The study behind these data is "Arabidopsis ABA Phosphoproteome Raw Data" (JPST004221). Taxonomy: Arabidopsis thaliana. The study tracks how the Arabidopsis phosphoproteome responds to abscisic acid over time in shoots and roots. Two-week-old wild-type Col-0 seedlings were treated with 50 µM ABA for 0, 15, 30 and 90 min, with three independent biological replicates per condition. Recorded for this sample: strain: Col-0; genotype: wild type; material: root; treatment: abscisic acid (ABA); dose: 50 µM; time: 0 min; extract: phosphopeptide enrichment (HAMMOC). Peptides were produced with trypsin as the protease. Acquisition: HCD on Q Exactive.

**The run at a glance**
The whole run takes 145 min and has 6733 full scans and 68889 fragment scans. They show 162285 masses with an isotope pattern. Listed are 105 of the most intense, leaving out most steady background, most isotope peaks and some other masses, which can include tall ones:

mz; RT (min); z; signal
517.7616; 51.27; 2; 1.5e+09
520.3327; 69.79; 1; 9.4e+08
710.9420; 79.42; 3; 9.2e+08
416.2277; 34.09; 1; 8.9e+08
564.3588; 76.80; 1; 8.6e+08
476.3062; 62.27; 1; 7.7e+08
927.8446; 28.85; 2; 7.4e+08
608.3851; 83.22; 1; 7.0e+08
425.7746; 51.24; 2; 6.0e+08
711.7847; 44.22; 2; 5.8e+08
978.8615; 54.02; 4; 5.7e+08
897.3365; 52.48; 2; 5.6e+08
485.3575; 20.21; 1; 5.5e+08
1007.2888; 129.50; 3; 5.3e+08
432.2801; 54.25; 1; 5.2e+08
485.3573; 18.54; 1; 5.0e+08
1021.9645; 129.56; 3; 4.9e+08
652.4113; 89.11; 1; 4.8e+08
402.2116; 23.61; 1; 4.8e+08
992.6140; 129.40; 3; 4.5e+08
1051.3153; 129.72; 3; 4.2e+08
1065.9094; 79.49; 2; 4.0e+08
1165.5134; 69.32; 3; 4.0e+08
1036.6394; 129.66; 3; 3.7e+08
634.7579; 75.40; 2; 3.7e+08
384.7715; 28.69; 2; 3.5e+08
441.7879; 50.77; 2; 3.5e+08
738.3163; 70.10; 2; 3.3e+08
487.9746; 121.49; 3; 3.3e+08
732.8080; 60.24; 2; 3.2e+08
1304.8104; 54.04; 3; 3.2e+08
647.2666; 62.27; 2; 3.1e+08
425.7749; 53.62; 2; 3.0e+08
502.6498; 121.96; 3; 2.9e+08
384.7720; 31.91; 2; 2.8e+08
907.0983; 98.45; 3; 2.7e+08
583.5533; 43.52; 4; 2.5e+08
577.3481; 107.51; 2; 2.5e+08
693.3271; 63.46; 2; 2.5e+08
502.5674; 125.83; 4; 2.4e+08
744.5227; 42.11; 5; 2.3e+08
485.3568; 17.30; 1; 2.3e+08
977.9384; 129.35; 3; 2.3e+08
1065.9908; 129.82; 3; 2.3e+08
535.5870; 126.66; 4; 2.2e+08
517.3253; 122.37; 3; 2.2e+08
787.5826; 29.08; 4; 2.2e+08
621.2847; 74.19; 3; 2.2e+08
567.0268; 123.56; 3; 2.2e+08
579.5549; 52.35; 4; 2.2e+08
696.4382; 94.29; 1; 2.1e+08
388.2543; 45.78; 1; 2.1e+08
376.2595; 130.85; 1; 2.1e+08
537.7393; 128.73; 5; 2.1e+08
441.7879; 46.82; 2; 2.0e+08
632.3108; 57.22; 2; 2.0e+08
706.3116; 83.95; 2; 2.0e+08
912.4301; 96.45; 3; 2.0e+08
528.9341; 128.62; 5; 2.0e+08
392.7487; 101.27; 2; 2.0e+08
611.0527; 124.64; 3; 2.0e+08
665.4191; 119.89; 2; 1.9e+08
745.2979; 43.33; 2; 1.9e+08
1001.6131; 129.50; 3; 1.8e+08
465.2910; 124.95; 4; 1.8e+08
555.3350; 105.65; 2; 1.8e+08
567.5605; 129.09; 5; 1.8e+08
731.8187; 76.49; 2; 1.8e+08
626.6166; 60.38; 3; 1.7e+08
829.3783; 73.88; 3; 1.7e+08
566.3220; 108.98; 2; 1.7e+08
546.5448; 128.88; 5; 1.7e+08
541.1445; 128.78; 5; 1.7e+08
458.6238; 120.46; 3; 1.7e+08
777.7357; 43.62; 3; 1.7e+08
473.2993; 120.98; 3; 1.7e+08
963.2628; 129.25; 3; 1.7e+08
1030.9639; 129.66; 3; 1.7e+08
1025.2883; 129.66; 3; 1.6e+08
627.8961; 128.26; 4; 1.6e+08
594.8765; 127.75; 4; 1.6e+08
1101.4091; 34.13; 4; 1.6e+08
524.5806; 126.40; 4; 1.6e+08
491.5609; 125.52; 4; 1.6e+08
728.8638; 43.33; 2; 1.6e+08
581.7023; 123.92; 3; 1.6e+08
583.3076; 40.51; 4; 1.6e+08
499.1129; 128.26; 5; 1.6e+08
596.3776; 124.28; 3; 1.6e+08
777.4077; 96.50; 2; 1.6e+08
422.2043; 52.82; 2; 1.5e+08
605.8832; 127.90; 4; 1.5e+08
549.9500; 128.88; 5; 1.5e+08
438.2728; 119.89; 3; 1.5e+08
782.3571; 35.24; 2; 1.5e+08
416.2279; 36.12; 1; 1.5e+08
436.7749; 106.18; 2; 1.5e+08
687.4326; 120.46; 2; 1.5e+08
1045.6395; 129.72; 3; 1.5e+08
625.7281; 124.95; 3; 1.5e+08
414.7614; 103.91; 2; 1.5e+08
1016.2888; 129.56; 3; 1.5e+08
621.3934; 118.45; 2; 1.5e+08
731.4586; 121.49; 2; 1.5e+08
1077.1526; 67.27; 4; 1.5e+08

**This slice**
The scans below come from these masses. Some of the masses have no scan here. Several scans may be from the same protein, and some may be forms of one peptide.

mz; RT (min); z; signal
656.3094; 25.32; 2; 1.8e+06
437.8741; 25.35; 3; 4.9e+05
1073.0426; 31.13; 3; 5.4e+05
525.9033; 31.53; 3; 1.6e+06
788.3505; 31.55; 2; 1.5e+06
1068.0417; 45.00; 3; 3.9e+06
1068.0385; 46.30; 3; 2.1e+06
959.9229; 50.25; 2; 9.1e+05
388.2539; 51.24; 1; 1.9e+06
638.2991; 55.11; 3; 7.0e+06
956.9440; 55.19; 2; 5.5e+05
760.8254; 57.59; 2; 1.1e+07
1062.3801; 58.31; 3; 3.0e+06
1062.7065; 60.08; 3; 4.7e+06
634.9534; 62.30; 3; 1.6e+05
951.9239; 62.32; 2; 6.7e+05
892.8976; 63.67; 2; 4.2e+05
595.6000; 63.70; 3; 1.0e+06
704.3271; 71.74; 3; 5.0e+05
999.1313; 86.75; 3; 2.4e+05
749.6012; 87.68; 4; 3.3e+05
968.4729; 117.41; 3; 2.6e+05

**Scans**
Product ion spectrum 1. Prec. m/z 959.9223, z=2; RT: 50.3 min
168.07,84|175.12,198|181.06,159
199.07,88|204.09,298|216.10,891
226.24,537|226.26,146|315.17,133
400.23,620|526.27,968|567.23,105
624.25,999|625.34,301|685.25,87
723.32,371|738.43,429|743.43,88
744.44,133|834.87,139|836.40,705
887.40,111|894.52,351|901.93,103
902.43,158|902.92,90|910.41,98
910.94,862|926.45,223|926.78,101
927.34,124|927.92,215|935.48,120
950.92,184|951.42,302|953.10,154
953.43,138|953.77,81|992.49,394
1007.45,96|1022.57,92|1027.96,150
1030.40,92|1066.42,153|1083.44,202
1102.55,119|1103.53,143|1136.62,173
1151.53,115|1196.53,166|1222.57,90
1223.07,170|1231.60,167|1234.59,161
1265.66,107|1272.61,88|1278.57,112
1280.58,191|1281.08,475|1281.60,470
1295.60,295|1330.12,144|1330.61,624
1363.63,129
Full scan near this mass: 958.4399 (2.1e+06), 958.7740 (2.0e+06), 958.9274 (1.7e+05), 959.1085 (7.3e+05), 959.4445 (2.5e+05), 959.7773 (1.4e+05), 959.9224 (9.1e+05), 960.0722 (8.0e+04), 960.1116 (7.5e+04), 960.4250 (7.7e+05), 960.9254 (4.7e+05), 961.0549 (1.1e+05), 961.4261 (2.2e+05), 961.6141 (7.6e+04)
Fragment matches: 175.12 is y1, 400.23 is y3, 526.27 is y5-H3PO4, 567.23 is y4, 624.25 is y5, 625.34 is y6-H3PO4, 685.25 is b6, 723.32 is y6, 738.43 is y7-H3PO4, 834.87 is y15^2, 836.40 is y7, 894.52 is y9-H3PO4, 910.94 is parent-H3PO4^2, 927.92 is parent-CH4SO^2, 950.92 is parent-H2O^2, 951.42 is parent-H2O^2 13C, 992.49 is y9, 1022.57 is y10-H3PO4, 1066.42 is b10-NH3, 1083.44 is b10, 1102.55 is y10-H2O, 1103.53 is y10-NH3, 1136.62 is y11-H3PO4, 1196.53 is b11, 1231.60 is b12-CH4SO, 1234.59 is y11, 1265.66 is y12-H3PO4, 1278.57 is b12-NH3, 1295.60 is b12, 1363.63 is y12
Peptide: YSTGM[Oxidation]ENQGVLVGS[Phospho]PQR - almost certain, 99%

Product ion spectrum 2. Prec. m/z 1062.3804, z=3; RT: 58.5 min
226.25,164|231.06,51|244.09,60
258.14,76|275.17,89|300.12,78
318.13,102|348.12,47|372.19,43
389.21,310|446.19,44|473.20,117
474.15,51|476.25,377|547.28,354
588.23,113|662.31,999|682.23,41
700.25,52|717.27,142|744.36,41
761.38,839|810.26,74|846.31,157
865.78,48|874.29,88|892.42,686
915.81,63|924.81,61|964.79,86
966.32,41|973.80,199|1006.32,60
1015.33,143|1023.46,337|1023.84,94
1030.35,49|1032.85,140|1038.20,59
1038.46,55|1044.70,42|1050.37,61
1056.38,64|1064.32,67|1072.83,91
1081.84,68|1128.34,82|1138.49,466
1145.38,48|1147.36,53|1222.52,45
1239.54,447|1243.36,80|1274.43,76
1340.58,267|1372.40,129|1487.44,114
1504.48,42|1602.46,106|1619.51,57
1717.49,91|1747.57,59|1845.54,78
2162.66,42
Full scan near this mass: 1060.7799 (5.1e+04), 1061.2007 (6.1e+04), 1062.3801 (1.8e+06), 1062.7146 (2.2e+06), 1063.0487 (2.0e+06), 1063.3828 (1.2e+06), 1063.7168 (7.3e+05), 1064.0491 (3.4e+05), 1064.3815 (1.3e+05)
Fragment matches: 231.06 is int DD, 244.09 is int DQ, 258.14 is y2-NH3, 275.17 is y2, 300.12 is int TTD-H2O, 318.13 is int TTD, 348.12 is int TDM, 372.19 is y3-NH3, 389.21 is y3, 446.19 is int DQTT, 473.20 is b5, 474.15 is int DDDQ, 476.25 is y4, 547.28 is y5, 588.23 is b6, 662.31 is y6, 700.25 is b7-NH3, 717.27 is b7, 744.36 is y7-NH3, 761.38 is y7, 846.31 is b8, 892.42 is y8, 1023.46 is y9, 1030.35 is b10-H3PO4, 1056.38 is parent-H2O^3, 1128.34 is b10, 1138.49 is y10, 1145.38 is b11-H3PO4, 1222.52 is y11-NH3, 1239.54 is y11, 1243.36 is b11, 1274.43 is b12-H3PO4, 1340.58 is y12, 1372.40 is b12, 1487.44 is b13, 1504.48 is b14-H3PO4, 1602.46 is b14, 1619.51 is b15-H3PO4, 1717.49 is b15, 1747.57 is b16-H3PO4, 1845.54 is b16, 2162.66 is b19
Peptide: VSNGDDEES[Phospho]DDEDDDQTTDMMVDASNQK - almost certain, 99%

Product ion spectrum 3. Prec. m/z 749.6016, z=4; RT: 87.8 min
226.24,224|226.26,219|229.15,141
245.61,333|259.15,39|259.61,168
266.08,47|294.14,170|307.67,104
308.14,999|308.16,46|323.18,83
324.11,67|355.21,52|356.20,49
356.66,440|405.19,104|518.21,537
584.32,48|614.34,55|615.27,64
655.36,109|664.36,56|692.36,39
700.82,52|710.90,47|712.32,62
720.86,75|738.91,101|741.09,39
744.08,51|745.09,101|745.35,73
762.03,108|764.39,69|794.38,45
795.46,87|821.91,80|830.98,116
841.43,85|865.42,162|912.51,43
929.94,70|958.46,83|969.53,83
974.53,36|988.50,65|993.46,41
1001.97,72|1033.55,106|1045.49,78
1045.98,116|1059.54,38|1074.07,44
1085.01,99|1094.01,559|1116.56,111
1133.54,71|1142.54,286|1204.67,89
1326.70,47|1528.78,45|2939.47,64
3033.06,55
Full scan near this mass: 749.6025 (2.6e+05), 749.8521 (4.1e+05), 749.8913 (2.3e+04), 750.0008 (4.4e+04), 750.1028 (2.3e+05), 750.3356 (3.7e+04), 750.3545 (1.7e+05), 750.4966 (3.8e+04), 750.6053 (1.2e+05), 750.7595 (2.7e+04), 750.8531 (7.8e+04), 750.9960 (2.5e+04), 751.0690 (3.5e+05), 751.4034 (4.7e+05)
Fragment matches: 259.15 is b5-H3PO4^2, 259.61 is b4^2, 307.67 is b6-H3PO4^2, 308.14 is b5^2, 323.18 is b3-H3PO4, 324.11 is b2, 355.21 is y3, 356.20 is b7-H3PO4^2, 356.66 is b6^2, 405.19 is b7^2, 518.21 is b4, 584.32 is y5, 614.34 is b6-H3PO4, 615.27 is b5, 655.36 is y6, 692.36 is y13^2, 712.32 is b6, 745.09 is parent-H2O^4, 745.35 is parent-NH3^4, 762.03 is y23^3, 764.39 is y15^2, 794.38 is y24^3, 821.91 is y16^2, 841.43 is y7, 865.42 is y17^2, 929.94 is y18^2, 958.46 is y19^2, 988.50 is y8, 993.46 is b9, 1001.97 is y20^2, 1045.49 is y21^2, 1045.98 is y21^2 13C, 1059.54 is y9, 1085.01 is y22-H2O^2, 1094.01 is y22^2, 1116.56 is y10, 1133.54 is y23-H2O^2, 1142.54 is y23^2, 1326.70 is y12
Peptide: RS[Phospho]PPPPPPSSGESDSGGPLGAFWATQHAK - almost certain, 99%

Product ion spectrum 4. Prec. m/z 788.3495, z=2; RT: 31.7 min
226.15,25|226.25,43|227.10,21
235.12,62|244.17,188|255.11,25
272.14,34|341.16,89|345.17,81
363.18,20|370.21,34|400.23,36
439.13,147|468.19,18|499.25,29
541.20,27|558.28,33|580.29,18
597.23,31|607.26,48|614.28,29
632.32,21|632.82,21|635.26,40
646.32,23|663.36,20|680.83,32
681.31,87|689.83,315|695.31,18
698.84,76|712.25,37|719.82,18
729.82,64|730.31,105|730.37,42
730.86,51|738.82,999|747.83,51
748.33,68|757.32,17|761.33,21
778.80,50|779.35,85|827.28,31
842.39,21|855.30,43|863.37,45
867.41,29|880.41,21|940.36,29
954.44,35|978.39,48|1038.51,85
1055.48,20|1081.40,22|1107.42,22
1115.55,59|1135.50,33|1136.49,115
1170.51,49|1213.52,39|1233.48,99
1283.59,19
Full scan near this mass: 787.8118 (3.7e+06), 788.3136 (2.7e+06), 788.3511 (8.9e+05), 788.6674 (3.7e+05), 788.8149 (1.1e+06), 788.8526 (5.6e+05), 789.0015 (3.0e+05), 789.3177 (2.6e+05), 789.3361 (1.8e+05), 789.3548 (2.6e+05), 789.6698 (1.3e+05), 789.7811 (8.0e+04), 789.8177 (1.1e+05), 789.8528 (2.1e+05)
Fragment matches: 235.12 is b2, 345.17 is b3-H2O, 363.18 is b3, 400.23 is y3, 558.28 is y10-H3PO4^2, 607.26 is y10^2, 663.36 is y6-H3PO4, 719.82 is y12^2, 761.33 is y6, 779.35 is parent-H2O^2, 1115.55 is y10-H3PO4, 1213.52 is y10
Peptide: HPQPPEEPPS[Phospho]PQR - highly likely, 90%

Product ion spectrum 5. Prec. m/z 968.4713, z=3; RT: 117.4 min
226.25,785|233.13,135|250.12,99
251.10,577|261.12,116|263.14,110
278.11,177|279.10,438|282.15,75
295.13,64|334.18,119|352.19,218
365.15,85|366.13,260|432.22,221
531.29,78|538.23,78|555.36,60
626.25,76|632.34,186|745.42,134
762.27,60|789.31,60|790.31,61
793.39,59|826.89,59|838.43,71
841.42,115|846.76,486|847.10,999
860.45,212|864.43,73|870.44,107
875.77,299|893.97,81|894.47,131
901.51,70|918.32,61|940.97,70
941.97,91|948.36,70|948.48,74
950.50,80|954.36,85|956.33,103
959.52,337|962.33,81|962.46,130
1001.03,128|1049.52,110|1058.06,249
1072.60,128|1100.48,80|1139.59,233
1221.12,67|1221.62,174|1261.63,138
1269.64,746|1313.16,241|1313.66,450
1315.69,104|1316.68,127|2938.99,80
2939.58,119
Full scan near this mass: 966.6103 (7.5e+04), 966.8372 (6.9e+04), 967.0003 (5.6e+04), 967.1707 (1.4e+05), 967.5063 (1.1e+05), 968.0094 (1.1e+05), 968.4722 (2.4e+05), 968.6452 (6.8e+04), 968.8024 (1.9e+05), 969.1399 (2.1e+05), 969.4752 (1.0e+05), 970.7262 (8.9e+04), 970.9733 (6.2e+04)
Fragment matches: nothing assigned
Peptide: none found

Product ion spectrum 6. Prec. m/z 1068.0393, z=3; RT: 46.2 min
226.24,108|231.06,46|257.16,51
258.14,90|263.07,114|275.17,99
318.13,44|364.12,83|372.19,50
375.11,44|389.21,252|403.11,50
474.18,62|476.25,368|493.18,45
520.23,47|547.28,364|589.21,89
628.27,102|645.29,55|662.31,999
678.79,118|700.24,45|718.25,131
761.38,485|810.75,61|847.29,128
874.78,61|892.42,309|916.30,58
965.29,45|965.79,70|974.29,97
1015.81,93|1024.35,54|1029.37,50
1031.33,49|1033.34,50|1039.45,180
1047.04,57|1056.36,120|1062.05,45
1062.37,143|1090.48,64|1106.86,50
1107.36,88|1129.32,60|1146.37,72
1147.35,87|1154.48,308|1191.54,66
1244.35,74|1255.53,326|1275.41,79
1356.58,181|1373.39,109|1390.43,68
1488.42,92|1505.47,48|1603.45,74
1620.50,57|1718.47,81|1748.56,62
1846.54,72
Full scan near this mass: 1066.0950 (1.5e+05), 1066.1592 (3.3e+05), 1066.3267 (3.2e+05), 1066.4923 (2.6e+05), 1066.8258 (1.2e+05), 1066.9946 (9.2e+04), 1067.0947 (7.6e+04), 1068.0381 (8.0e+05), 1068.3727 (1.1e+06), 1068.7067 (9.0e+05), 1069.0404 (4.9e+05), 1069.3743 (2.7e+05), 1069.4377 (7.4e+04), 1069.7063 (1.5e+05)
Relative to scan 2, the neutral mass is about 16.98 Da heavier. Shared peaks include scan 2's y2, y3, y4, y5, y6, y7 and y8.
Fragment matches: 231.06 is int DD, 257.16 is y2-H2O, 258.14 is y2-NH3, 263.07 is int DM[Oxidation], 275.17 is y2, 318.13 is int TTD, 364.12 is int TDM[Oxidation], 372.19 is y3-NH3, 389.21 is y3, 403.11 is int N[Deamidated]GDD, 476.25 is y4, 493.18 is int DM[Oxidation]MV, 520.23 is y9^2, 547.28 is y5, 628.27 is y11^2, 645.29 is y6-NH3, 662.31 is y6, 678.79 is y12^2, 700.24 is b7-H3PO4, 761.38 is y7, 892.42 is y8, 1039.45 is y9, 1062.37 is parent-NH3^3, 1090.48 is y10-CH4SO, 1129.32 is b10, 1146.37 is b11-H3PO4, 1154.48 is y10, 1191.54 is y11-CH4SO, 1244.35 is b11, 1255.53 is y11, 1275.41 is b12-H3PO4, 1356.58 is y12, 1373.39 is b12, 1390.43 is b13-H3PO4, 1488.42 is b13, 1505.47 is b14-H3PO4, 1603.45 is b14, 1620.50 is b15-H3PO4, 1718.47 is b15, 1748.56 is b16-H3PO4, 1846.54 is b16
Peptide: VS[Phospho]N[Deamidated]GDDEESDDEDDDQTTDM[Oxidation]MVDASNQK - highly likely, 90%

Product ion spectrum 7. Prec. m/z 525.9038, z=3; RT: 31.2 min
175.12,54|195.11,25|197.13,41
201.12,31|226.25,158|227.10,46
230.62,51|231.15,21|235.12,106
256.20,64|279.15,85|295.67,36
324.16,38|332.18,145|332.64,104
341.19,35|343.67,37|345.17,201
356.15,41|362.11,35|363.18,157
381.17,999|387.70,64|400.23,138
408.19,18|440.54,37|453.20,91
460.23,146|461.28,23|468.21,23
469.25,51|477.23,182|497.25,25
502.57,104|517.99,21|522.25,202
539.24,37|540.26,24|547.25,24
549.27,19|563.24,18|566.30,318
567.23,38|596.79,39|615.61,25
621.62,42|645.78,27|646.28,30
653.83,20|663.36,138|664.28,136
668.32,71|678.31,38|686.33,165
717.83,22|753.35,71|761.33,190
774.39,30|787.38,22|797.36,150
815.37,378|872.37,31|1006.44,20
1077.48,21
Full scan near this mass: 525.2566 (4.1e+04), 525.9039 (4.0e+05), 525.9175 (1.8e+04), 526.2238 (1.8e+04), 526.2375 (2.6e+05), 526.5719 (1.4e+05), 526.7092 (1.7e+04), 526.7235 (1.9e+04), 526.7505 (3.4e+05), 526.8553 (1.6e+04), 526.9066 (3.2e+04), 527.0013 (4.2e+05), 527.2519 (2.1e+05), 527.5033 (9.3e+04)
Same neutral mass as scan 4, at another charge and at about the same time. Shared peaks include scan 4's b2, b3, y3 and y6.
Fragment matches: 175.12 is y1, 195.11 is int PP, 227.10 is int PE, 230.62 is b4^2, 235.12 is b2, 279.15 is b5^2, 324.16 is int PPE, 332.18 is y6-H3PO4^2, 332.64 is y5^2, 343.67 is b6^2, 345.17 is b3-H2O, 356.15 is int PEE, 362.11 is int PPS[Phospho], 363.18 is b3, 381.17 is y6^2, 400.23 is y3, 408.19 is b7^2, 453.20 is int PPEE, 460.23 is b4, 469.25 is y4-H3PO4, 540.26 is b5-NH3, 549.27 is int PQPPE, 566.30 is y5-H3PO4, 567.23 is y4, 663.36 is y6-H3PO4, 664.28 is y5, 668.32 is b6-H2O, 678.31 is int PQPPEE, 686.33 is b6, 761.33 is y6, 787.38 is a7, 797.36 is b7-H2O, 815.37 is b7, 872.37 is y7-H2O
Peptide: HPQPPEEPPS[Phospho]PQR - almost certain, 99%

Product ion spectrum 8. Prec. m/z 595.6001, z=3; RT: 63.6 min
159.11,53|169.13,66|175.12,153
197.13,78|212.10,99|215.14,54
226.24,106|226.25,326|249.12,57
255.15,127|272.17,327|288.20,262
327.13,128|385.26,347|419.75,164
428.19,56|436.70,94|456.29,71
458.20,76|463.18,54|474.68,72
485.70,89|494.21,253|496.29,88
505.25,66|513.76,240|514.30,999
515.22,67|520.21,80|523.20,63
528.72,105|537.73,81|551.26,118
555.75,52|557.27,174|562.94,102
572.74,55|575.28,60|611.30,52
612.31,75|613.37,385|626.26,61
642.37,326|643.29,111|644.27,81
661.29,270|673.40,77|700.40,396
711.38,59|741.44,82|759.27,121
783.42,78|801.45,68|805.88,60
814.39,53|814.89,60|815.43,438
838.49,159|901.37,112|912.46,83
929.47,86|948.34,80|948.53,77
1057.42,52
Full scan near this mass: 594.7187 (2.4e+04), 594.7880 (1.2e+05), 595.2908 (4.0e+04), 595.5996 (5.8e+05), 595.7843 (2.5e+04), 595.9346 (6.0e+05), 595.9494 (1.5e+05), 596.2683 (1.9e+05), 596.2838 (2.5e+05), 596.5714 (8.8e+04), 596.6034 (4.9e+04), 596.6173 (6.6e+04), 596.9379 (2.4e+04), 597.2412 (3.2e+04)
Fragment matches: 175.12 is y1, 212.10 is int NP, 255.15 is y2-NH3, 272.17 is y2, 327.13 is int PND, 385.26 is y3, 436.70 is b8-H3PO4^2, 494.21 is b9-H3PO4^2, 496.29 is y4-H2O, 505.25 is y9-NH3^2, 513.76 is y9^2, 514.30 is y4, 537.73 is b10-H3PO4^2, 562.94 is parent-H3PO4^3, 613.37 is y5, 661.29 is b6-H3PO4, 700.40 is y6, 759.27 is b6, 815.43 is y7, 929.47 is y8
Peptide: S[Phospho]SDKFNPNDSVEIPR - about even, 55%; SS[Phospho]DKFNPNDSVEIPR - about even, 45%

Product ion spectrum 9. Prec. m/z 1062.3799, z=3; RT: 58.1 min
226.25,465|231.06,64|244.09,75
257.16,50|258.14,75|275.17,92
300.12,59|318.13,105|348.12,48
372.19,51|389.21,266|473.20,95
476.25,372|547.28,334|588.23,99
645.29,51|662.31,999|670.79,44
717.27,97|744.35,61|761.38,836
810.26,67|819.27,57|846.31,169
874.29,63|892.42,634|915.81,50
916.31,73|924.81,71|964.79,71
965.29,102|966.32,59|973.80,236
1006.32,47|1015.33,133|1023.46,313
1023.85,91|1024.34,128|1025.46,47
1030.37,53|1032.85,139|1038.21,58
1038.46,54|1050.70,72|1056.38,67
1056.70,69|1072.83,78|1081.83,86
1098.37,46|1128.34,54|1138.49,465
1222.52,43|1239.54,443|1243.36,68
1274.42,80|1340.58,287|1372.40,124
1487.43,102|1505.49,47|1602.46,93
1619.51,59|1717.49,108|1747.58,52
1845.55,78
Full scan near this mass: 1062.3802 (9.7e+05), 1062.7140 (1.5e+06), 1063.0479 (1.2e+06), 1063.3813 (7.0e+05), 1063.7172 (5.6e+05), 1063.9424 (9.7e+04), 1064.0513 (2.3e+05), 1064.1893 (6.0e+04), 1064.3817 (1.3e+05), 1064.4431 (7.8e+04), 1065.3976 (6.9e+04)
Same precursor as scan 2 and at about the same time. Recurring here: that scan's y5, y6, y7, y8, y9, y10, y11 and y12.
Fragment matches: 231.06 is int DD, 244.09 is int DQ, 257.16 is y2-H2O, 258.14 is y2-NH3, 275.17 is y2, 300.12 is int TTD-H2O, 318.13 is int TTD, 348.12 is int TDM, 372.19 is y3-NH3, 389.21 is y3, 473.20 is b5, 476.25 is y4, 547.28 is y5, 588.23 is b6, 645.29 is y6-NH3, 662.31 is y6, 670.79 is y12^2, 717.27 is b7, 744.35 is y7-NH3, 761.38 is y7, 846.31 is b8, 892.42 is y8, 1023.46 is y9, 1056.38 is parent-H2O^3, 1056.70 is parent-NH3^3, 1128.34 is b10, 1138.49 is y10, 1239.54 is y11, 1243.36 is b11, 1274.42 is b12-H3PO4, 1340.58 is y12, 1372.40 is b12, 1487.43 is b13, 1602.46 is b14, 1619.51 is b15-H3PO4, 1717.49 is b15, 1747.58 is b16-H3PO4, 1845.55 is b16
Peptide: VSNGDDEES[Phospho]DDEDDDQTTDMMVDASNQK - almost certain, 99%

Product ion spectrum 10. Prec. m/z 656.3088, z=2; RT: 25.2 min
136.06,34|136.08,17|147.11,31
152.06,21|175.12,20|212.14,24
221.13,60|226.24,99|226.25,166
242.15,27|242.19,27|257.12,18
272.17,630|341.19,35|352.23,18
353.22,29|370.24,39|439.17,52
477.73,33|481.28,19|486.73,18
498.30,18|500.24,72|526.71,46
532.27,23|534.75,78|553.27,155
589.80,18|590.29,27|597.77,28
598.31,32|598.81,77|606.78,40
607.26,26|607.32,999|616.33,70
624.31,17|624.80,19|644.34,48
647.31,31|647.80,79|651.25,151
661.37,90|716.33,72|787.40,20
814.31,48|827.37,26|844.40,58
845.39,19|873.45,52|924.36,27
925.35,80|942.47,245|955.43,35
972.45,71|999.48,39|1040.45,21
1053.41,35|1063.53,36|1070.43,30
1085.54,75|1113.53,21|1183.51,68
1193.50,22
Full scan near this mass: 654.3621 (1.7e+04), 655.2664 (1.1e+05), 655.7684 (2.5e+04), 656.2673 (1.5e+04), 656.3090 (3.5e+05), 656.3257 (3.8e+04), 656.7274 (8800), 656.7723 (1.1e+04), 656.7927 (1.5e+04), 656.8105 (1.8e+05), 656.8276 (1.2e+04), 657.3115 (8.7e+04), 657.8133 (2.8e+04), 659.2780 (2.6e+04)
Fragment matches: 136.08 is Y immonium, 175.12 is y1, 242.15 is int LQ, 242.19 is b2, 257.12 is int QQ, 272.17 is y2, 341.19 is y3-H3PO4, 352.23 is b3-H2O, 353.22 is b3-NH3, 370.24 is b3, 439.17 is y3, 481.28 is b4-NH3, 486.73 is y8-H3PO4^2, 498.30 is b4, 526.71 is y8-H2O^2, 553.27 is y5-H3PO4, 607.32 is parent-H3PO4^2, 644.34 is b5-NH3, 647.31 is parent-H2O^2, 647.80 is parent-NH3^2, 651.25 is y5, 661.37 is b5, 716.33 is y6-H3PO4, 814.31 is y6, 844.40 is y7-H3PO4, 873.45 is b7, 924.36 is y7-H2O, 925.35 is y7-NH3, 942.47 is b8-H3PO4, 972.45 is y8-H3PO4, 1040.45 is b8, 1053.41 is y8-NH3, 1070.43 is y8, 1085.54 is y9-H3PO4, 1183.51 is y9
Peptide: KLQQYPDS[Phospho]PR - almost certain, 99%

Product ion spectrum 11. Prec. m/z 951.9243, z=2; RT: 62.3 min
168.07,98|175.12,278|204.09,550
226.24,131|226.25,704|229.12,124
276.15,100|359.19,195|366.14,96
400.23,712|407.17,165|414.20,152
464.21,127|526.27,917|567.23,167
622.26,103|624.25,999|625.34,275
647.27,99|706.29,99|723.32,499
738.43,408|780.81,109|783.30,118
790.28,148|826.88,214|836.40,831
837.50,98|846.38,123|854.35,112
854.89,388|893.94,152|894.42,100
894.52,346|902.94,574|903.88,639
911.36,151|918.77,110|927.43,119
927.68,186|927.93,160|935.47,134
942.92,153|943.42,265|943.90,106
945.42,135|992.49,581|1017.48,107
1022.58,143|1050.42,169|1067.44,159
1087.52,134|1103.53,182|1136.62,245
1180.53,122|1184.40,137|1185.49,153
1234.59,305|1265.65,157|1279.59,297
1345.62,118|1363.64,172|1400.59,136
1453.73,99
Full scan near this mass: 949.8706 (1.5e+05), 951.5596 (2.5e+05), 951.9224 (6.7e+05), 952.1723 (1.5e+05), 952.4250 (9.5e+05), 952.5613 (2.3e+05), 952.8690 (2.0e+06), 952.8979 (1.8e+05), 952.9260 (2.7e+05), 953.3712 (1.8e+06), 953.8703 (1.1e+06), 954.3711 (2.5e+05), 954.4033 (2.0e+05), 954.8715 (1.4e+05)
Against scan 1, this peptide measures about 16.00 Da lighter. The peaks in common include scan 1's y3, y4, y5, y6, y7, y9, y11 and y12. Moved by the same mass, divided by the ion's charge: scan 1's b10 to 1067.44, b11 to 1180.53, b12 to 1279.59, y15^2 to 826.88.
Fragment matches: 175.12 is y1, 400.23 is y3, 526.27 is y5-H3PO4, 567.23 is y4, 624.25 is y5, 625.34 is y6-H3PO4, 706.29 is y6-NH3, 723.32 is y6, 738.43 is y7-H3PO4, 783.30 is b7, 826.88 is y15^2, 836.40 is y7, 837.50 is y8-H3PO4, 894.52 is y9-H3PO4, 902.94 is parent-H3PO4^2, 911.36 is b8, 935.47 is y8, 942.92 is parent-H2O^2, 943.42 is parent-H2O^2 13C, 992.49 is y9, 1022.58 is y10-H3PO4, 1050.42 is b10-NH3, 1067.44 is b10, 1103.53 is y10-NH3, 1136.62 is y11-H3PO4, 1180.53 is b11, 1234.59 is y11, 1265.65 is y12-H3PO4, 1279.59 is b12, 1345.62 is y12-H2O, 1363.64 is y12, 1453.73 is y14-H3PO4
Peptide: YSTGMENQGVLVGS[Phospho]PQR - almost certain, 99%

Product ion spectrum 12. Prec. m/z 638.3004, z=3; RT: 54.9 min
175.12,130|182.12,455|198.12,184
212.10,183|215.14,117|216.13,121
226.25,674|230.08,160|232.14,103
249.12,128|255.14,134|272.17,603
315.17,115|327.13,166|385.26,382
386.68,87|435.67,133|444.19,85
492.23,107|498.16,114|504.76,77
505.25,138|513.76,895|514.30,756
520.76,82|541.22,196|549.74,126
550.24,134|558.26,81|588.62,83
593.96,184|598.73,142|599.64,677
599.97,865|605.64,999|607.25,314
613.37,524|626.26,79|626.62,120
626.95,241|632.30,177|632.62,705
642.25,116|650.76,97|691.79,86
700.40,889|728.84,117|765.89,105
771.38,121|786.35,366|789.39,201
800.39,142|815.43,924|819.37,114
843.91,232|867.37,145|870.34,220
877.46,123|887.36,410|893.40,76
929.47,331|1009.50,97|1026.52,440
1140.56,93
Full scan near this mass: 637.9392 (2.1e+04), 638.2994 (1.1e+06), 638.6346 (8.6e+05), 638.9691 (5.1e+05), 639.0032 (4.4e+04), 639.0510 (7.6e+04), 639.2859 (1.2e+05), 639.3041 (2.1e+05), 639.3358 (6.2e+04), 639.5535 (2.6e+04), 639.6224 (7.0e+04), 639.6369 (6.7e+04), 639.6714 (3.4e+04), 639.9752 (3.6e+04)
Fragment matches: 175.12 is y1, 198.12 is b2-H2O, 212.10 is int NP, 216.13 is b2, 230.08 is int ND, 255.14 is y2-NH3, 272.17 is y2, 327.13 is int PND, 385.26 is y3, 435.67 is b7-NH3^2, 444.19 is b7^2, 498.16 is b4, 504.76 is y9-H2O^2, 505.25 is y9-NH3^2, 513.76 is y9^2, 514.30 is y4, 541.22 is b9-NH3^2, 549.74 is b9^2, 550.24 is b9^2 13C, 558.26 is b10-H3PO4^2, 598.73 is b10-NH3^2, 605.64 is parent-H3PO4^3, 607.25 is b10^2, 613.37 is y5, 626.26 is b5, 632.30 is parent-H2O^3, 632.62 is parent-NH3^3, 642.25 is b11-NH3^2, 650.76 is b11^2, 691.79 is b12-NH3^2, 700.40 is y6, 765.89 is y13^2, 789.39 is b7-H3PO4, 800.39 is y14-H3PO4^2, 815.43 is y7, 843.91 is y15-H3PO4^2, 870.34 is b7-NH3, 887.36 is b7, 929.47 is y8, 1009.50 is y9-NH3, 1026.52 is y9, 1140.56 is y10
Peptide: KSS[Phospho]DKFNPNDSVEIPR - highly likely, 95%

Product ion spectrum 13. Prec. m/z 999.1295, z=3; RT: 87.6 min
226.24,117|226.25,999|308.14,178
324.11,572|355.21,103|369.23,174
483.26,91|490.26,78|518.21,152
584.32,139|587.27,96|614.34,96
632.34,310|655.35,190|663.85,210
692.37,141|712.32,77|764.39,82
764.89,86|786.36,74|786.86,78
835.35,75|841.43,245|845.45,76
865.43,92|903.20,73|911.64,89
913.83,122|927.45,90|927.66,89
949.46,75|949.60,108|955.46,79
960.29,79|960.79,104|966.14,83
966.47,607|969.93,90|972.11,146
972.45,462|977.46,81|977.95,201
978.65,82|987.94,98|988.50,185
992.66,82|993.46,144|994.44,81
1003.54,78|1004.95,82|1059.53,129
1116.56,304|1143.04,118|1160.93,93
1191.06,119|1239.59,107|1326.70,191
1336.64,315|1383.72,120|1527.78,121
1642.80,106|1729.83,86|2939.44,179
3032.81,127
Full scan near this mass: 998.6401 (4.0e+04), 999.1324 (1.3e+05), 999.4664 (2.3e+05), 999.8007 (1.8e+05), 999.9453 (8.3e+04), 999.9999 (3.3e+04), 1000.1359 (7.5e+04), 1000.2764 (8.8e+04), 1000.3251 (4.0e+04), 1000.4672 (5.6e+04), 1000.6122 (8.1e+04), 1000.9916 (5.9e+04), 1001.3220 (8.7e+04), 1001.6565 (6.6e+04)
The same neutral mass as scan 3, at another charge and at about the same time. Recurring here: scan 3's y7, y8, y9, y10, y12, y13^2, y15^2 and y17^2.
Fragment matches: 308.14 is b5^2, 324.11 is b2, 355.21 is y3, 483.26 is y4, 518.21 is b4, 584.32 is y5, 614.34 is b6-H3PO4, 655.35 is y6, 663.85 is y12^2, 692.37 is y13^2, 712.32 is b6, 764.39 is y15^2, 764.89 is y15^2 13C, 786.36 is b17-H3PO4^2, 786.86 is b17-H3PO4^2 13C, 835.35 is b17^2, 841.43 is y7, 865.43 is y17^2, 955.46 is b21-H3PO4^2, 966.47 is parent-H3PO4^3, 988.50 is y8, 993.46 is b9, 1059.53 is y9, 1116.56 is y10, 1191.06 is y24^2, 1239.59 is y25^2, 1326.70 is y12, 1336.64 is y27^2, 1383.72 is y13, 1527.78 is y15, 1642.80 is y16, 1729.83 is y17
Peptide: RS[Phospho]PPPPPPSSGESDSGGPLGAFWATQHAK - almost certain, 99%

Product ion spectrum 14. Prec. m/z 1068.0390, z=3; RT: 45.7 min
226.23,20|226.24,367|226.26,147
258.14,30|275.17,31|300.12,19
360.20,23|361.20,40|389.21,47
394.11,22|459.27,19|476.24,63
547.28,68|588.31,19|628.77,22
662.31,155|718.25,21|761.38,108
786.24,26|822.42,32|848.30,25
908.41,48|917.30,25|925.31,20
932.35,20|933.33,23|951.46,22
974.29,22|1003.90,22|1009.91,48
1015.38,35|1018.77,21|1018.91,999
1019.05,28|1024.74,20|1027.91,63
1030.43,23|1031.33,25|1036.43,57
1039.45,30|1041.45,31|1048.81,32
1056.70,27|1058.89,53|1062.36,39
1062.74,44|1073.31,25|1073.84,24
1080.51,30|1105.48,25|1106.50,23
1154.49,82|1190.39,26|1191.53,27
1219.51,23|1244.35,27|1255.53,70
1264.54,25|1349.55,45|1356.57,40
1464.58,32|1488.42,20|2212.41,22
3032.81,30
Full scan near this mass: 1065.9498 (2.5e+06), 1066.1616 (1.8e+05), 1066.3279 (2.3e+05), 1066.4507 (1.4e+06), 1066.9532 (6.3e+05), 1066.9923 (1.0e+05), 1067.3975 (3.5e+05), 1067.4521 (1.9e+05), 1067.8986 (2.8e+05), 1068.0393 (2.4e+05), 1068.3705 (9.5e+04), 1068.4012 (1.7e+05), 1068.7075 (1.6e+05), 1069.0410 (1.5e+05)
Same precursor as scan 6 and at about the same time. A modification may sit on another residue here, which would move the fragments between the two sites. Shared peaks include scan 6's y4, y5, y6, y7, y9, y10, y11 and y12.
Fragment matches: 258.14 is y2-NH3, 275.17 is y2, 389.21 is y3, 394.11 is int DMM[Oxidation], 476.24 is y4, 547.28 is y5, 662.31 is y6, 761.38 is y7, 908.41 is y8, 1031.33 is b10-H3PO4, 1039.45 is y9, 1062.36 is parent-NH3^3, 1154.49 is y10, 1191.53 is y11-CH4SO, 1244.35 is b11, 1255.53 is y11, 1356.57 is y12, 1488.42 is b13
Peptide: VS[Phospho]N[Deamidated]GDDEESDDEDDDQTTDMM[Oxidation]VDASNQK - highly likely, 90%

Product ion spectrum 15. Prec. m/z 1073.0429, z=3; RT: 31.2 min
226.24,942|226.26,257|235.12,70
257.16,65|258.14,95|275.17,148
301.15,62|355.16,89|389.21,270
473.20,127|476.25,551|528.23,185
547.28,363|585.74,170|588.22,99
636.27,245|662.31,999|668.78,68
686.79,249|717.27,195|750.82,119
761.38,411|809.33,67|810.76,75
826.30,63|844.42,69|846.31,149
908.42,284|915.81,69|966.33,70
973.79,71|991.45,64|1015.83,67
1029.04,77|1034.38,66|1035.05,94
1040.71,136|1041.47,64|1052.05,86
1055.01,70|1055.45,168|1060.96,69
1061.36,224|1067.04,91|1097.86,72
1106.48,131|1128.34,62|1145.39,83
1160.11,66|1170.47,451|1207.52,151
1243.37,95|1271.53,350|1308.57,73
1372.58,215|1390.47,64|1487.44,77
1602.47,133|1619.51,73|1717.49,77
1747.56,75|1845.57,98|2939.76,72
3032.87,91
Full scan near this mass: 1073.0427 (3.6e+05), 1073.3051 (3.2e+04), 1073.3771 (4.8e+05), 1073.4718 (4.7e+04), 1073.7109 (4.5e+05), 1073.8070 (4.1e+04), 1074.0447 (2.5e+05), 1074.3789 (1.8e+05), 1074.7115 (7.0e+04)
Compared with scan 6, this peptide measures about 15.01 Da heavier. Recurring here: scan 6's y2, y3, y4, y5, y6 and y7.
Fragment matches: 257.16 is y2-H2O, 258.14 is y2-NH3, 275.17 is y2, 301.15 is b3, 389.21 is y3, 473.20 is b5, 476.25 is y4, 528.23 is y9^2, 547.28 is y5, 585.74 is y10^2, 588.22 is b6, 636.27 is y11^2, 662.31 is y6, 686.79 is y12^2, 717.27 is b7, 750.82 is y13^2, 761.38 is y7, 844.42 is y8-CH4SO, 846.31 is b8, 908.42 is y8, 991.45 is y9-CH4SO, 1055.45 is y9, 1067.04 is parent-H2O^3, 1106.48 is y10-CH4SO, 1128.34 is b10, 1145.39 is b11-H3PO4, 1170.47 is y10, 1207.52 is y11-CH4SO, 1243.37 is b11, 1271.53 is y11, 1308.57 is y12-CH4SO, 1372.58 is y12, 1487.44 is b13, 1602.47 is b14, 1619.51 is b15-H3PO4, 1717.49 is b15, 1747.56 is b16-H3PO4, 1845.57 is b16
Peptide: VSNGDDEES[Phospho]DDEDDDQTTDM[Oxidation]M[Oxidation]VDASNQK - almost certain, 99%

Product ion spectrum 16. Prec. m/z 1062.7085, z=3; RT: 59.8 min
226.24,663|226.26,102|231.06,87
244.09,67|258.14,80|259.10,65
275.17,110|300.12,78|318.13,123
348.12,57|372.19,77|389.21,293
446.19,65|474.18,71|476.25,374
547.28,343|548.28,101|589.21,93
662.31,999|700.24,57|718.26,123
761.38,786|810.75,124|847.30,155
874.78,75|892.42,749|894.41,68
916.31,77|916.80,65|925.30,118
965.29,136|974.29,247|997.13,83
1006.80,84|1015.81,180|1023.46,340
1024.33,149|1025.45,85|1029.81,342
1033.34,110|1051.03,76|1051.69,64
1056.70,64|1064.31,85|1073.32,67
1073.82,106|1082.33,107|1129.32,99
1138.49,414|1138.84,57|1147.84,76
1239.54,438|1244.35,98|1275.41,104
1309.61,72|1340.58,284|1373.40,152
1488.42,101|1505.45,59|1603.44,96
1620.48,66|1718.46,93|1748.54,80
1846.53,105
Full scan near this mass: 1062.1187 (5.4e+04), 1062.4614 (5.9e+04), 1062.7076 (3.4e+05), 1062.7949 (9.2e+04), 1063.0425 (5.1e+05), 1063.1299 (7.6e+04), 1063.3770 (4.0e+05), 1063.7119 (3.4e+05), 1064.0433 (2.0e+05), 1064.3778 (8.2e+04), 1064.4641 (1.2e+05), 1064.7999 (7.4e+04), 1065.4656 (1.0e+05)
Compared with scan 2, the neutral mass is about 0.98 Da heavier. The peaks in common include scan 2's y5, y6, y7, y8, y9, y10, y11 and y12. Shifted by that mass: scan 2's b10 to 1129.32, b11 to 1244.35, b12 to 1373.40, b13 to 1488.42, b14 to 1603.44.
Fragment matches: 231.06 is int DD, 244.09 is int DQ, 258.14 is y2-NH3, 275.17 is y2, 300.12 is int TTD-H2O, 318.13 is int TTD, 348.12 is int TDM, 372.19 is y3-NH3, 389.21 is y3, 446.19 is int DQTT, 476.25 is y4, 547.28 is y5, 662.31 is y6, 700.24 is b7-H3PO4, 761.38 is y7, 892.42 is y8, 916.31 is b9-H3PO4, 1023.46 is y9, 1056.70 is parent-H2O^3, 1129.32 is b10, 1138.49 is y10, 1239.54 is y11, 1244.35 is b11, 1275.41 is b12-H3PO4, 1340.58 is y12, 1373.40 is b12, 1488.42 is b13, 1603.44 is b14, 1620.48 is b15-H3PO4, 1718.46 is b15, 1748.54 is b16-H3PO4, 1846.53 is b16
Peptide: VS[Phospho]N[Deamidated]GDDEESDDEDDDQTTDMMVDASNQK - highly likely, 90%

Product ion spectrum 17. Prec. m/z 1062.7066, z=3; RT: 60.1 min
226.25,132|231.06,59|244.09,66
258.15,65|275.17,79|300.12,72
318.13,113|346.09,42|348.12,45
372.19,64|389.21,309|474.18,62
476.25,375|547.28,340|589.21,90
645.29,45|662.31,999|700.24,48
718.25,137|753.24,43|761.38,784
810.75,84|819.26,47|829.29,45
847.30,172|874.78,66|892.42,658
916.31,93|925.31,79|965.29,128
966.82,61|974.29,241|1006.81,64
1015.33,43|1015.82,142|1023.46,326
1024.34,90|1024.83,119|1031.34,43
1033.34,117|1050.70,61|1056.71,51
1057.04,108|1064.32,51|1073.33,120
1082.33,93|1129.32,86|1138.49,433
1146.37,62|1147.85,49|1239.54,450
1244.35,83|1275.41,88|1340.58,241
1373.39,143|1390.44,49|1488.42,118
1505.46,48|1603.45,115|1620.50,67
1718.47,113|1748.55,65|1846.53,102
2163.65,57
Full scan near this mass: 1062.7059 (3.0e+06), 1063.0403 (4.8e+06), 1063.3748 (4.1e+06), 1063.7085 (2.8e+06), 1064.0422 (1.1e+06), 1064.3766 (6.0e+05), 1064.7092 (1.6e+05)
Same precursor as scan 16 and at about the same time. The peaks in common include that scan's y5, y6, y7, y8, y9, y10, y11 and y12.
Fragment matches: 231.06 is int DD, 244.09 is int DQ, 258.15 is y2-NH3, 275.17 is y2, 300.12 is int TTD-H2O, 318.13 is int TTD, 346.09 is int DDD, 348.12 is int TDM, 372.19 is y3-NH3, 389.21 is y3, 476.25 is y4, 547.28 is y5, 645.29 is y6-NH3, 662.31 is y6, 700.24 is b7-H3PO4, 761.38 is y7, 829.29 is b8-H3PO4, 892.42 is y8, 916.31 is b9-H3PO4, 1023.46 is y9, 1031.34 is b10-H3PO4, 1056.71 is parent-H2O^3, 1057.04 is parent-NH3^3, 1129.32 is b10, 1138.49 is y10, 1146.37 is b11-H3PO4, 1239.54 is y11, 1244.35 is b11, 1275.41 is b12-H3PO4, 1340.58 is y12, 1373.39 is b12, 1390.44 is b13-H3PO4, 1488.42 is b13, 1505.46 is b14-H3PO4, 1603.45 is b14, 1620.50 is b15-H3PO4, 1718.47 is b15, 1748.55 is b16-H3PO4, 1846.53 is b16, 2163.65 is b19
Peptide: VS[Phospho]N[Deamidated]GDDEESDDEDDDQTTDMMVDASNQK - highly likely, 90%

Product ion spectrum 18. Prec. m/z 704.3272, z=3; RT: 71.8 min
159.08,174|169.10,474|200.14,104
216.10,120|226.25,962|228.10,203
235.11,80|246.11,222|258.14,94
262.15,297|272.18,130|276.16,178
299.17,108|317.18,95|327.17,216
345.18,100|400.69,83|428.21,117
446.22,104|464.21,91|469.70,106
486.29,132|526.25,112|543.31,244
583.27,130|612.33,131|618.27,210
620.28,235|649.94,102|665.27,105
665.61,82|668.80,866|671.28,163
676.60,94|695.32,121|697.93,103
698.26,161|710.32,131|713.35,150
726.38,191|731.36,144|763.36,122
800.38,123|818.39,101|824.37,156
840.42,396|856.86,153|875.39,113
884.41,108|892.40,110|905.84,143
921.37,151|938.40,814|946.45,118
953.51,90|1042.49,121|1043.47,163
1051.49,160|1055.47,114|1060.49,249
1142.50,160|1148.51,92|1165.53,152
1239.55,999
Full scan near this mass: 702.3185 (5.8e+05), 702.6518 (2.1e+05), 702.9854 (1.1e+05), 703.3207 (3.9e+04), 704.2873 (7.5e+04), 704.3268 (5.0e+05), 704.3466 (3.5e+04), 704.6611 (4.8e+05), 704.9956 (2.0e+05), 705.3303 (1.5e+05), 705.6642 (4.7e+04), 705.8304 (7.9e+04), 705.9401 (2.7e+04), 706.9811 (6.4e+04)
Fragment matches: 159.08 is b2, 216.10 is int SQ, 228.10 is b3-H2O, 246.11 is b3, 258.14 is y2-H2O, 276.16 is y2, 317.18 is a4, 327.17 is b4-H2O, 345.18 is b4, 428.21 is b5-H2O, 446.22 is b5, 469.70 is y8^2, 486.29 is y4, 526.25 is y9^2, 543.31 is y5, 583.27 is y10^2, 612.33 is y6-H3PO4, 618.27 is b7, 710.32 is y6, 713.35 is b8-H2O, 726.38 is y7-H3PO4, 731.36 is b8, 800.38 is b9-H2O, 818.39 is b9, 824.37 is y7, 840.42 is y8-H3PO4, 875.39 is y16-NH3^2, 921.37 is y8-NH3, 938.40 is y8, 946.45 is b10, 953.51 is y9-H3PO4, 1042.49 is b11-H2O, 1043.47 is b11-NH3, 1051.49 is y9, 1060.49 is b11, 1148.51 is y10-NH3, 1165.53 is y10
Peptide: TGSVTGDLSQNINNS[Phospho]GPLEK - almost certain, 99%

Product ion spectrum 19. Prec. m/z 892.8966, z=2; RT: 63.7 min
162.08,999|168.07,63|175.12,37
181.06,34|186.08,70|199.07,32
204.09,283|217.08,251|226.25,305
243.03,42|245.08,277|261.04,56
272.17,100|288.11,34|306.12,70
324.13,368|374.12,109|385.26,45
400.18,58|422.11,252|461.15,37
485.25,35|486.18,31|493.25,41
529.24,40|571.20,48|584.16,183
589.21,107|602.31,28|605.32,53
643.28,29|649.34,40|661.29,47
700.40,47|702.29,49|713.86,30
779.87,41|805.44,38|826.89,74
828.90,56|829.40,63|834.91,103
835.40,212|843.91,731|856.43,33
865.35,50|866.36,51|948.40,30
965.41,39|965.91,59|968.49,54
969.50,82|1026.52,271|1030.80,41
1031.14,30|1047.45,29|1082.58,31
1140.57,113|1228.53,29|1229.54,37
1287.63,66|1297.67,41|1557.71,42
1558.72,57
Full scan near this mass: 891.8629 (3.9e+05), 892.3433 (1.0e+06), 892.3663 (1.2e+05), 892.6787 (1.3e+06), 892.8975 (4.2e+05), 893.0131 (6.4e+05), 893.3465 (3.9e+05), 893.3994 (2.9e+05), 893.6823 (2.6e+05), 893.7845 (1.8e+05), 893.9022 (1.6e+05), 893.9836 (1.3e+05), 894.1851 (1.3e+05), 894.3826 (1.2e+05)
Against scan 12, the neutral mass is about 128.10 Da lighter. Shared peaks include that scan's y1, y2, y3, y6, y9 and y10.
Fragment matches: 175.12 is y1, 272.17 is y2, 385.26 is y3, 400.18 is b4-H3PO4, 661.29 is b6-H3PO4, 700.40 is y6, 843.91 is parent-H3PO4^2, 1026.52 is y9, 1140.57 is y10, 1287.63 is y11
Peptide: S[Phospho]SDKFNPNDSVEIPR - highly likely, 95%

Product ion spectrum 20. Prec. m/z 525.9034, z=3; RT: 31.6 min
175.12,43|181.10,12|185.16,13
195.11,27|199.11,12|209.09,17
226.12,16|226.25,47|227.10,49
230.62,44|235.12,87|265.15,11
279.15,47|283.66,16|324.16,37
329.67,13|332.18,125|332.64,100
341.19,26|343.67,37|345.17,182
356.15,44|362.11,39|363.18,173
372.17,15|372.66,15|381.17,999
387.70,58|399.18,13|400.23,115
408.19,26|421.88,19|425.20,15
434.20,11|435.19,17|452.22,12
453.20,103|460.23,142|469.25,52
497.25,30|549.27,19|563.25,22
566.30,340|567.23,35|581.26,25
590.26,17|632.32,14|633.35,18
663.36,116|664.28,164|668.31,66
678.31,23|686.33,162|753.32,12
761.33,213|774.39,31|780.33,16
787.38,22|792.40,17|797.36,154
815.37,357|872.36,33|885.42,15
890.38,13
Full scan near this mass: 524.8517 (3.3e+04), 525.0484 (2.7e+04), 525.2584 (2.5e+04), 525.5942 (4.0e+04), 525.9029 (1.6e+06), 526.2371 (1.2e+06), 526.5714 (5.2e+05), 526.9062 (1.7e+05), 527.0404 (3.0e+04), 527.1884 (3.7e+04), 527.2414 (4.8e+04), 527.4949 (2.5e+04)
The same precursor as scan 7 and at about the same time. The peaks in common include that scan's b7^2, y1, y3, y4, y5, y5^2, y6 and y6^2.
Fragment matches: 175.12 is y1, 195.11 is int PP, 199.11 is int PE-CO, 209.09 is int PE-H2O, 226.12 is int PQ, 227.10 is int PE, 230.62 is b4^2, 235.12 is b2, 279.15 is b5^2, 283.66 is y5-H3PO4^2, 324.16 is int PPE, 332.18 is y6-H3PO4^2, 332.64 is y5^2, 343.67 is b6^2, 345.17 is b3-H2O, 356.15 is int PEE, 362.11 is int PPS[Phospho], 363.18 is b3, 372.17 is y6-H2O^2, 372.66 is y6-NH3^2, 381.17 is y6^2, 399.18 is b7-H2O^2, 400.23 is y3, 408.19 is b7^2, 452.22 is int QPPE, 453.20 is int PPEE, 460.23 is b4, 469.25 is y4-H3PO4, 549.27 is int PQPPE, 566.30 is y5-H3PO4, 567.23 is y4, 663.36 is y6-H3PO4, 664.28 is y5, 668.31 is b6-H2O, 678.31 is int PQPPEE, 686.33 is b6, 761.33 is y6, 787.38 is a7, 792.40 is y7-H3PO4, 797.36 is b7-H2O, 815.37 is b7, 872.36 is y7-H2O, 890.38 is y7
Peptide: HPQPPEEPPS[Phospho]PQR - almost certain, 99%

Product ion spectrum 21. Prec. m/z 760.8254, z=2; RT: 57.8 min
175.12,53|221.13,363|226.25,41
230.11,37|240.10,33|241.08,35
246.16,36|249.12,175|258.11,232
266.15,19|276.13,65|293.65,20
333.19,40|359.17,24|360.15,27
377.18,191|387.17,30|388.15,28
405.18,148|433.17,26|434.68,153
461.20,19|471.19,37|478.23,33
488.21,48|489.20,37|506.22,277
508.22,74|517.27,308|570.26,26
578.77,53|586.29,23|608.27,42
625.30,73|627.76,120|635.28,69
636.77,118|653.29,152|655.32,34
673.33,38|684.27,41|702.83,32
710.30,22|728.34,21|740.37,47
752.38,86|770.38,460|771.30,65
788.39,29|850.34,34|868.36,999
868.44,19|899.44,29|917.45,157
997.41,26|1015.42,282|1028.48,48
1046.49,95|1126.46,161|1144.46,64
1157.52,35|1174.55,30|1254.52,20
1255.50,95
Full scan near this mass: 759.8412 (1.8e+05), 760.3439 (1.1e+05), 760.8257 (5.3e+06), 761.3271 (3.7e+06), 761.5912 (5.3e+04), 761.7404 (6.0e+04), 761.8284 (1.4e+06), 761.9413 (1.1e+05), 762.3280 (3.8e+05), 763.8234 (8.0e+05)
Fragment matches: 175.12 is y1, 221.13 is a2, 230.11 is int QE-CO, 240.10 is int QE-H2O, 246.16 is y2, 249.12 is b2, 258.11 is int QE, 276.13 is int FQ, 293.65 is y6-H3PO4^2, 333.19 is y3, 359.17 is b3-H2O, 360.15 is b3-NH3, 377.18 is b3, 387.17 is int FQE-H2O, 405.18 is int FQE, 434.68 is y8^2, 461.20 is int EFPS, 478.23 is a4, 488.21 is b4-H2O, 489.20 is b4-NH3, 506.22 is b4, 508.22 is y9^2, 517.27 is y5, 586.29 is y6-H3PO4, 625.30 is a5, 627.76 is y11-H2O^2, 635.28 is b5-H2O, 636.77 is y11^2, 653.29 is b5, 673.33 is y7-H3PO4, 684.27 is y6, 710.30 is y12^2, 770.38 is y8-H3PO4, 771.30 is y7, 850.34 is y8-H2O, 868.36 is y8, 917.45 is y9-H3PO4, 997.41 is y9-H2O, 1015.42 is y9, 1046.49 is y10-H3PO4, 1126.46 is y10-H2O, 1144.46 is y10, 1174.55 is y11-H3PO4, 1254.52 is y11-H2O, 1255.50 is y11-NH3
Peptide: TFQEFPSS[Phospho]PSSAR - almost certain, 99%

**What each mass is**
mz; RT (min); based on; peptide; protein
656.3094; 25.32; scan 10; KLQQYPDS[Phospho]PR; Protein kinase domain-containing protein (A0A178UE09)
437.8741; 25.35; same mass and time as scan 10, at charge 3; KLQQYPDS[Phospho]PR; Protein kinase domain-containing protein (A0A178UE09)
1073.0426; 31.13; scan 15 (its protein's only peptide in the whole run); VSNGDDEES[Phospho]DDEDDDQTTDM[Oxidation]M[Oxidation]VDASNQK; Pre-rRNA-processing protein TSR2 (A0A5S9YA62) (rests on one peptide)
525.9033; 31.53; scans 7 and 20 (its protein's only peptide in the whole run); HPQPPEEPPS[Phospho]PQR; MBD8 (rests on one peptide)
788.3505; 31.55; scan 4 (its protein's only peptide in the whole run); HPQPPEEPPS[Phospho]PQR; MBD8 (rests on one peptide)
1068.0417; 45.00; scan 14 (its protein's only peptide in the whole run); VS[Phospho]N[Deamidated]GDDEESDDEDDDQTTDMM[Oxidation]VDASNQK; Pre-rRNA-processing protein TSR2 (A0A5S9YA62) (rests on one peptide)
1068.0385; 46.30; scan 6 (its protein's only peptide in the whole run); VS[Phospho]N[Deamidated]GDDEESDDEDDDQTTDM[Oxidation]MVDASNQK; Pre-rRNA-processing protein TSR2 (A0A5S9YA62) (rests on one peptide)
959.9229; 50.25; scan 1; YSTGM[Oxidation]ENQGVLVGS[Phospho]PQR; Protein kinase domain-containing protein (A0A178UE09)
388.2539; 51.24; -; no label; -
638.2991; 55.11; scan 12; KSS[Phospho]DKFNPNDSVEIPR; At3g17430
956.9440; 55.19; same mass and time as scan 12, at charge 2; KSS[Phospho]DKFNPNDSVEIPR; At3g17430
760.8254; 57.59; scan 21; TFQEFPSS[Phospho]PSSAR; Protein kinase domain-containing protein (A0A178UE09)
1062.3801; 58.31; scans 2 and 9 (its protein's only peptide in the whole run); VSNGDDEES[Phospho]DDEDDDQTTDMMVDASNQK; Pre-rRNA-processing protein TSR2 (A0A5S9YA62) (rests on one peptide)
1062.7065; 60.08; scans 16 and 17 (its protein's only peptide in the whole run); VS[Phospho]N[Deamidated]GDDEESDDEDDDQTTDMMVDASNQK; Pre-rRNA-processing protein TSR2 (A0A5S9YA62) (rests on one peptide)
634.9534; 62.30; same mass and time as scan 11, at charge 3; YSTGMENQGVLVGS[Phospho]PQR; Protein kinase domain-containing protein (A0A178UE09)
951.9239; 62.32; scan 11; YSTGMENQGVLVGS[Phospho]PQR; Protein kinase domain-containing protein (A0A178UE09)
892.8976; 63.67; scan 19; S[Phospho]SDKFNPNDSVEIPR; At3g17430
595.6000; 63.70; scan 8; S[Phospho]SDKFNPNDSVEIPR (site uncertain); At3g17430
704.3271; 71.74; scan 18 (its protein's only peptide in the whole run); TGSVTGDLSQNINNS[Phospho]GPLEK; ARM repeat superfamily protein (F4K5S0) (rests on one peptide)
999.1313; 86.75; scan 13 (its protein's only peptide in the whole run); RS[Phospho]PPPPPPSSGESDSGGPLGAFWATQHAK; non-specific serine/threonine protein kinase (A0A5S9X3M0) (rests on one peptide)
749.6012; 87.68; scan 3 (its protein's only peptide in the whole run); RS[Phospho]PPPPPPSSGESDSGGPLGAFWATQHAK; non-specific serine/threonine protein kinase (A0A5S9X3M0) (rests on one peptide)
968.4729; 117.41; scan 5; no label; -

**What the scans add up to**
- Scans 1, 10, 11 and 21: 3 peptides of Protein kinase domain-containing protein (At5g57610, A0A178UE09). These scans cover residues 162-171, 251-263 and 544-560 of its 1054 residues.
- Scans 8, 12 and 19: 2 peptides of Probable sugar phosphate/phosphate translocator At3g17430 (At3g17430, Q9LRP2). These scans cover residues 330-345 of its 375 residues.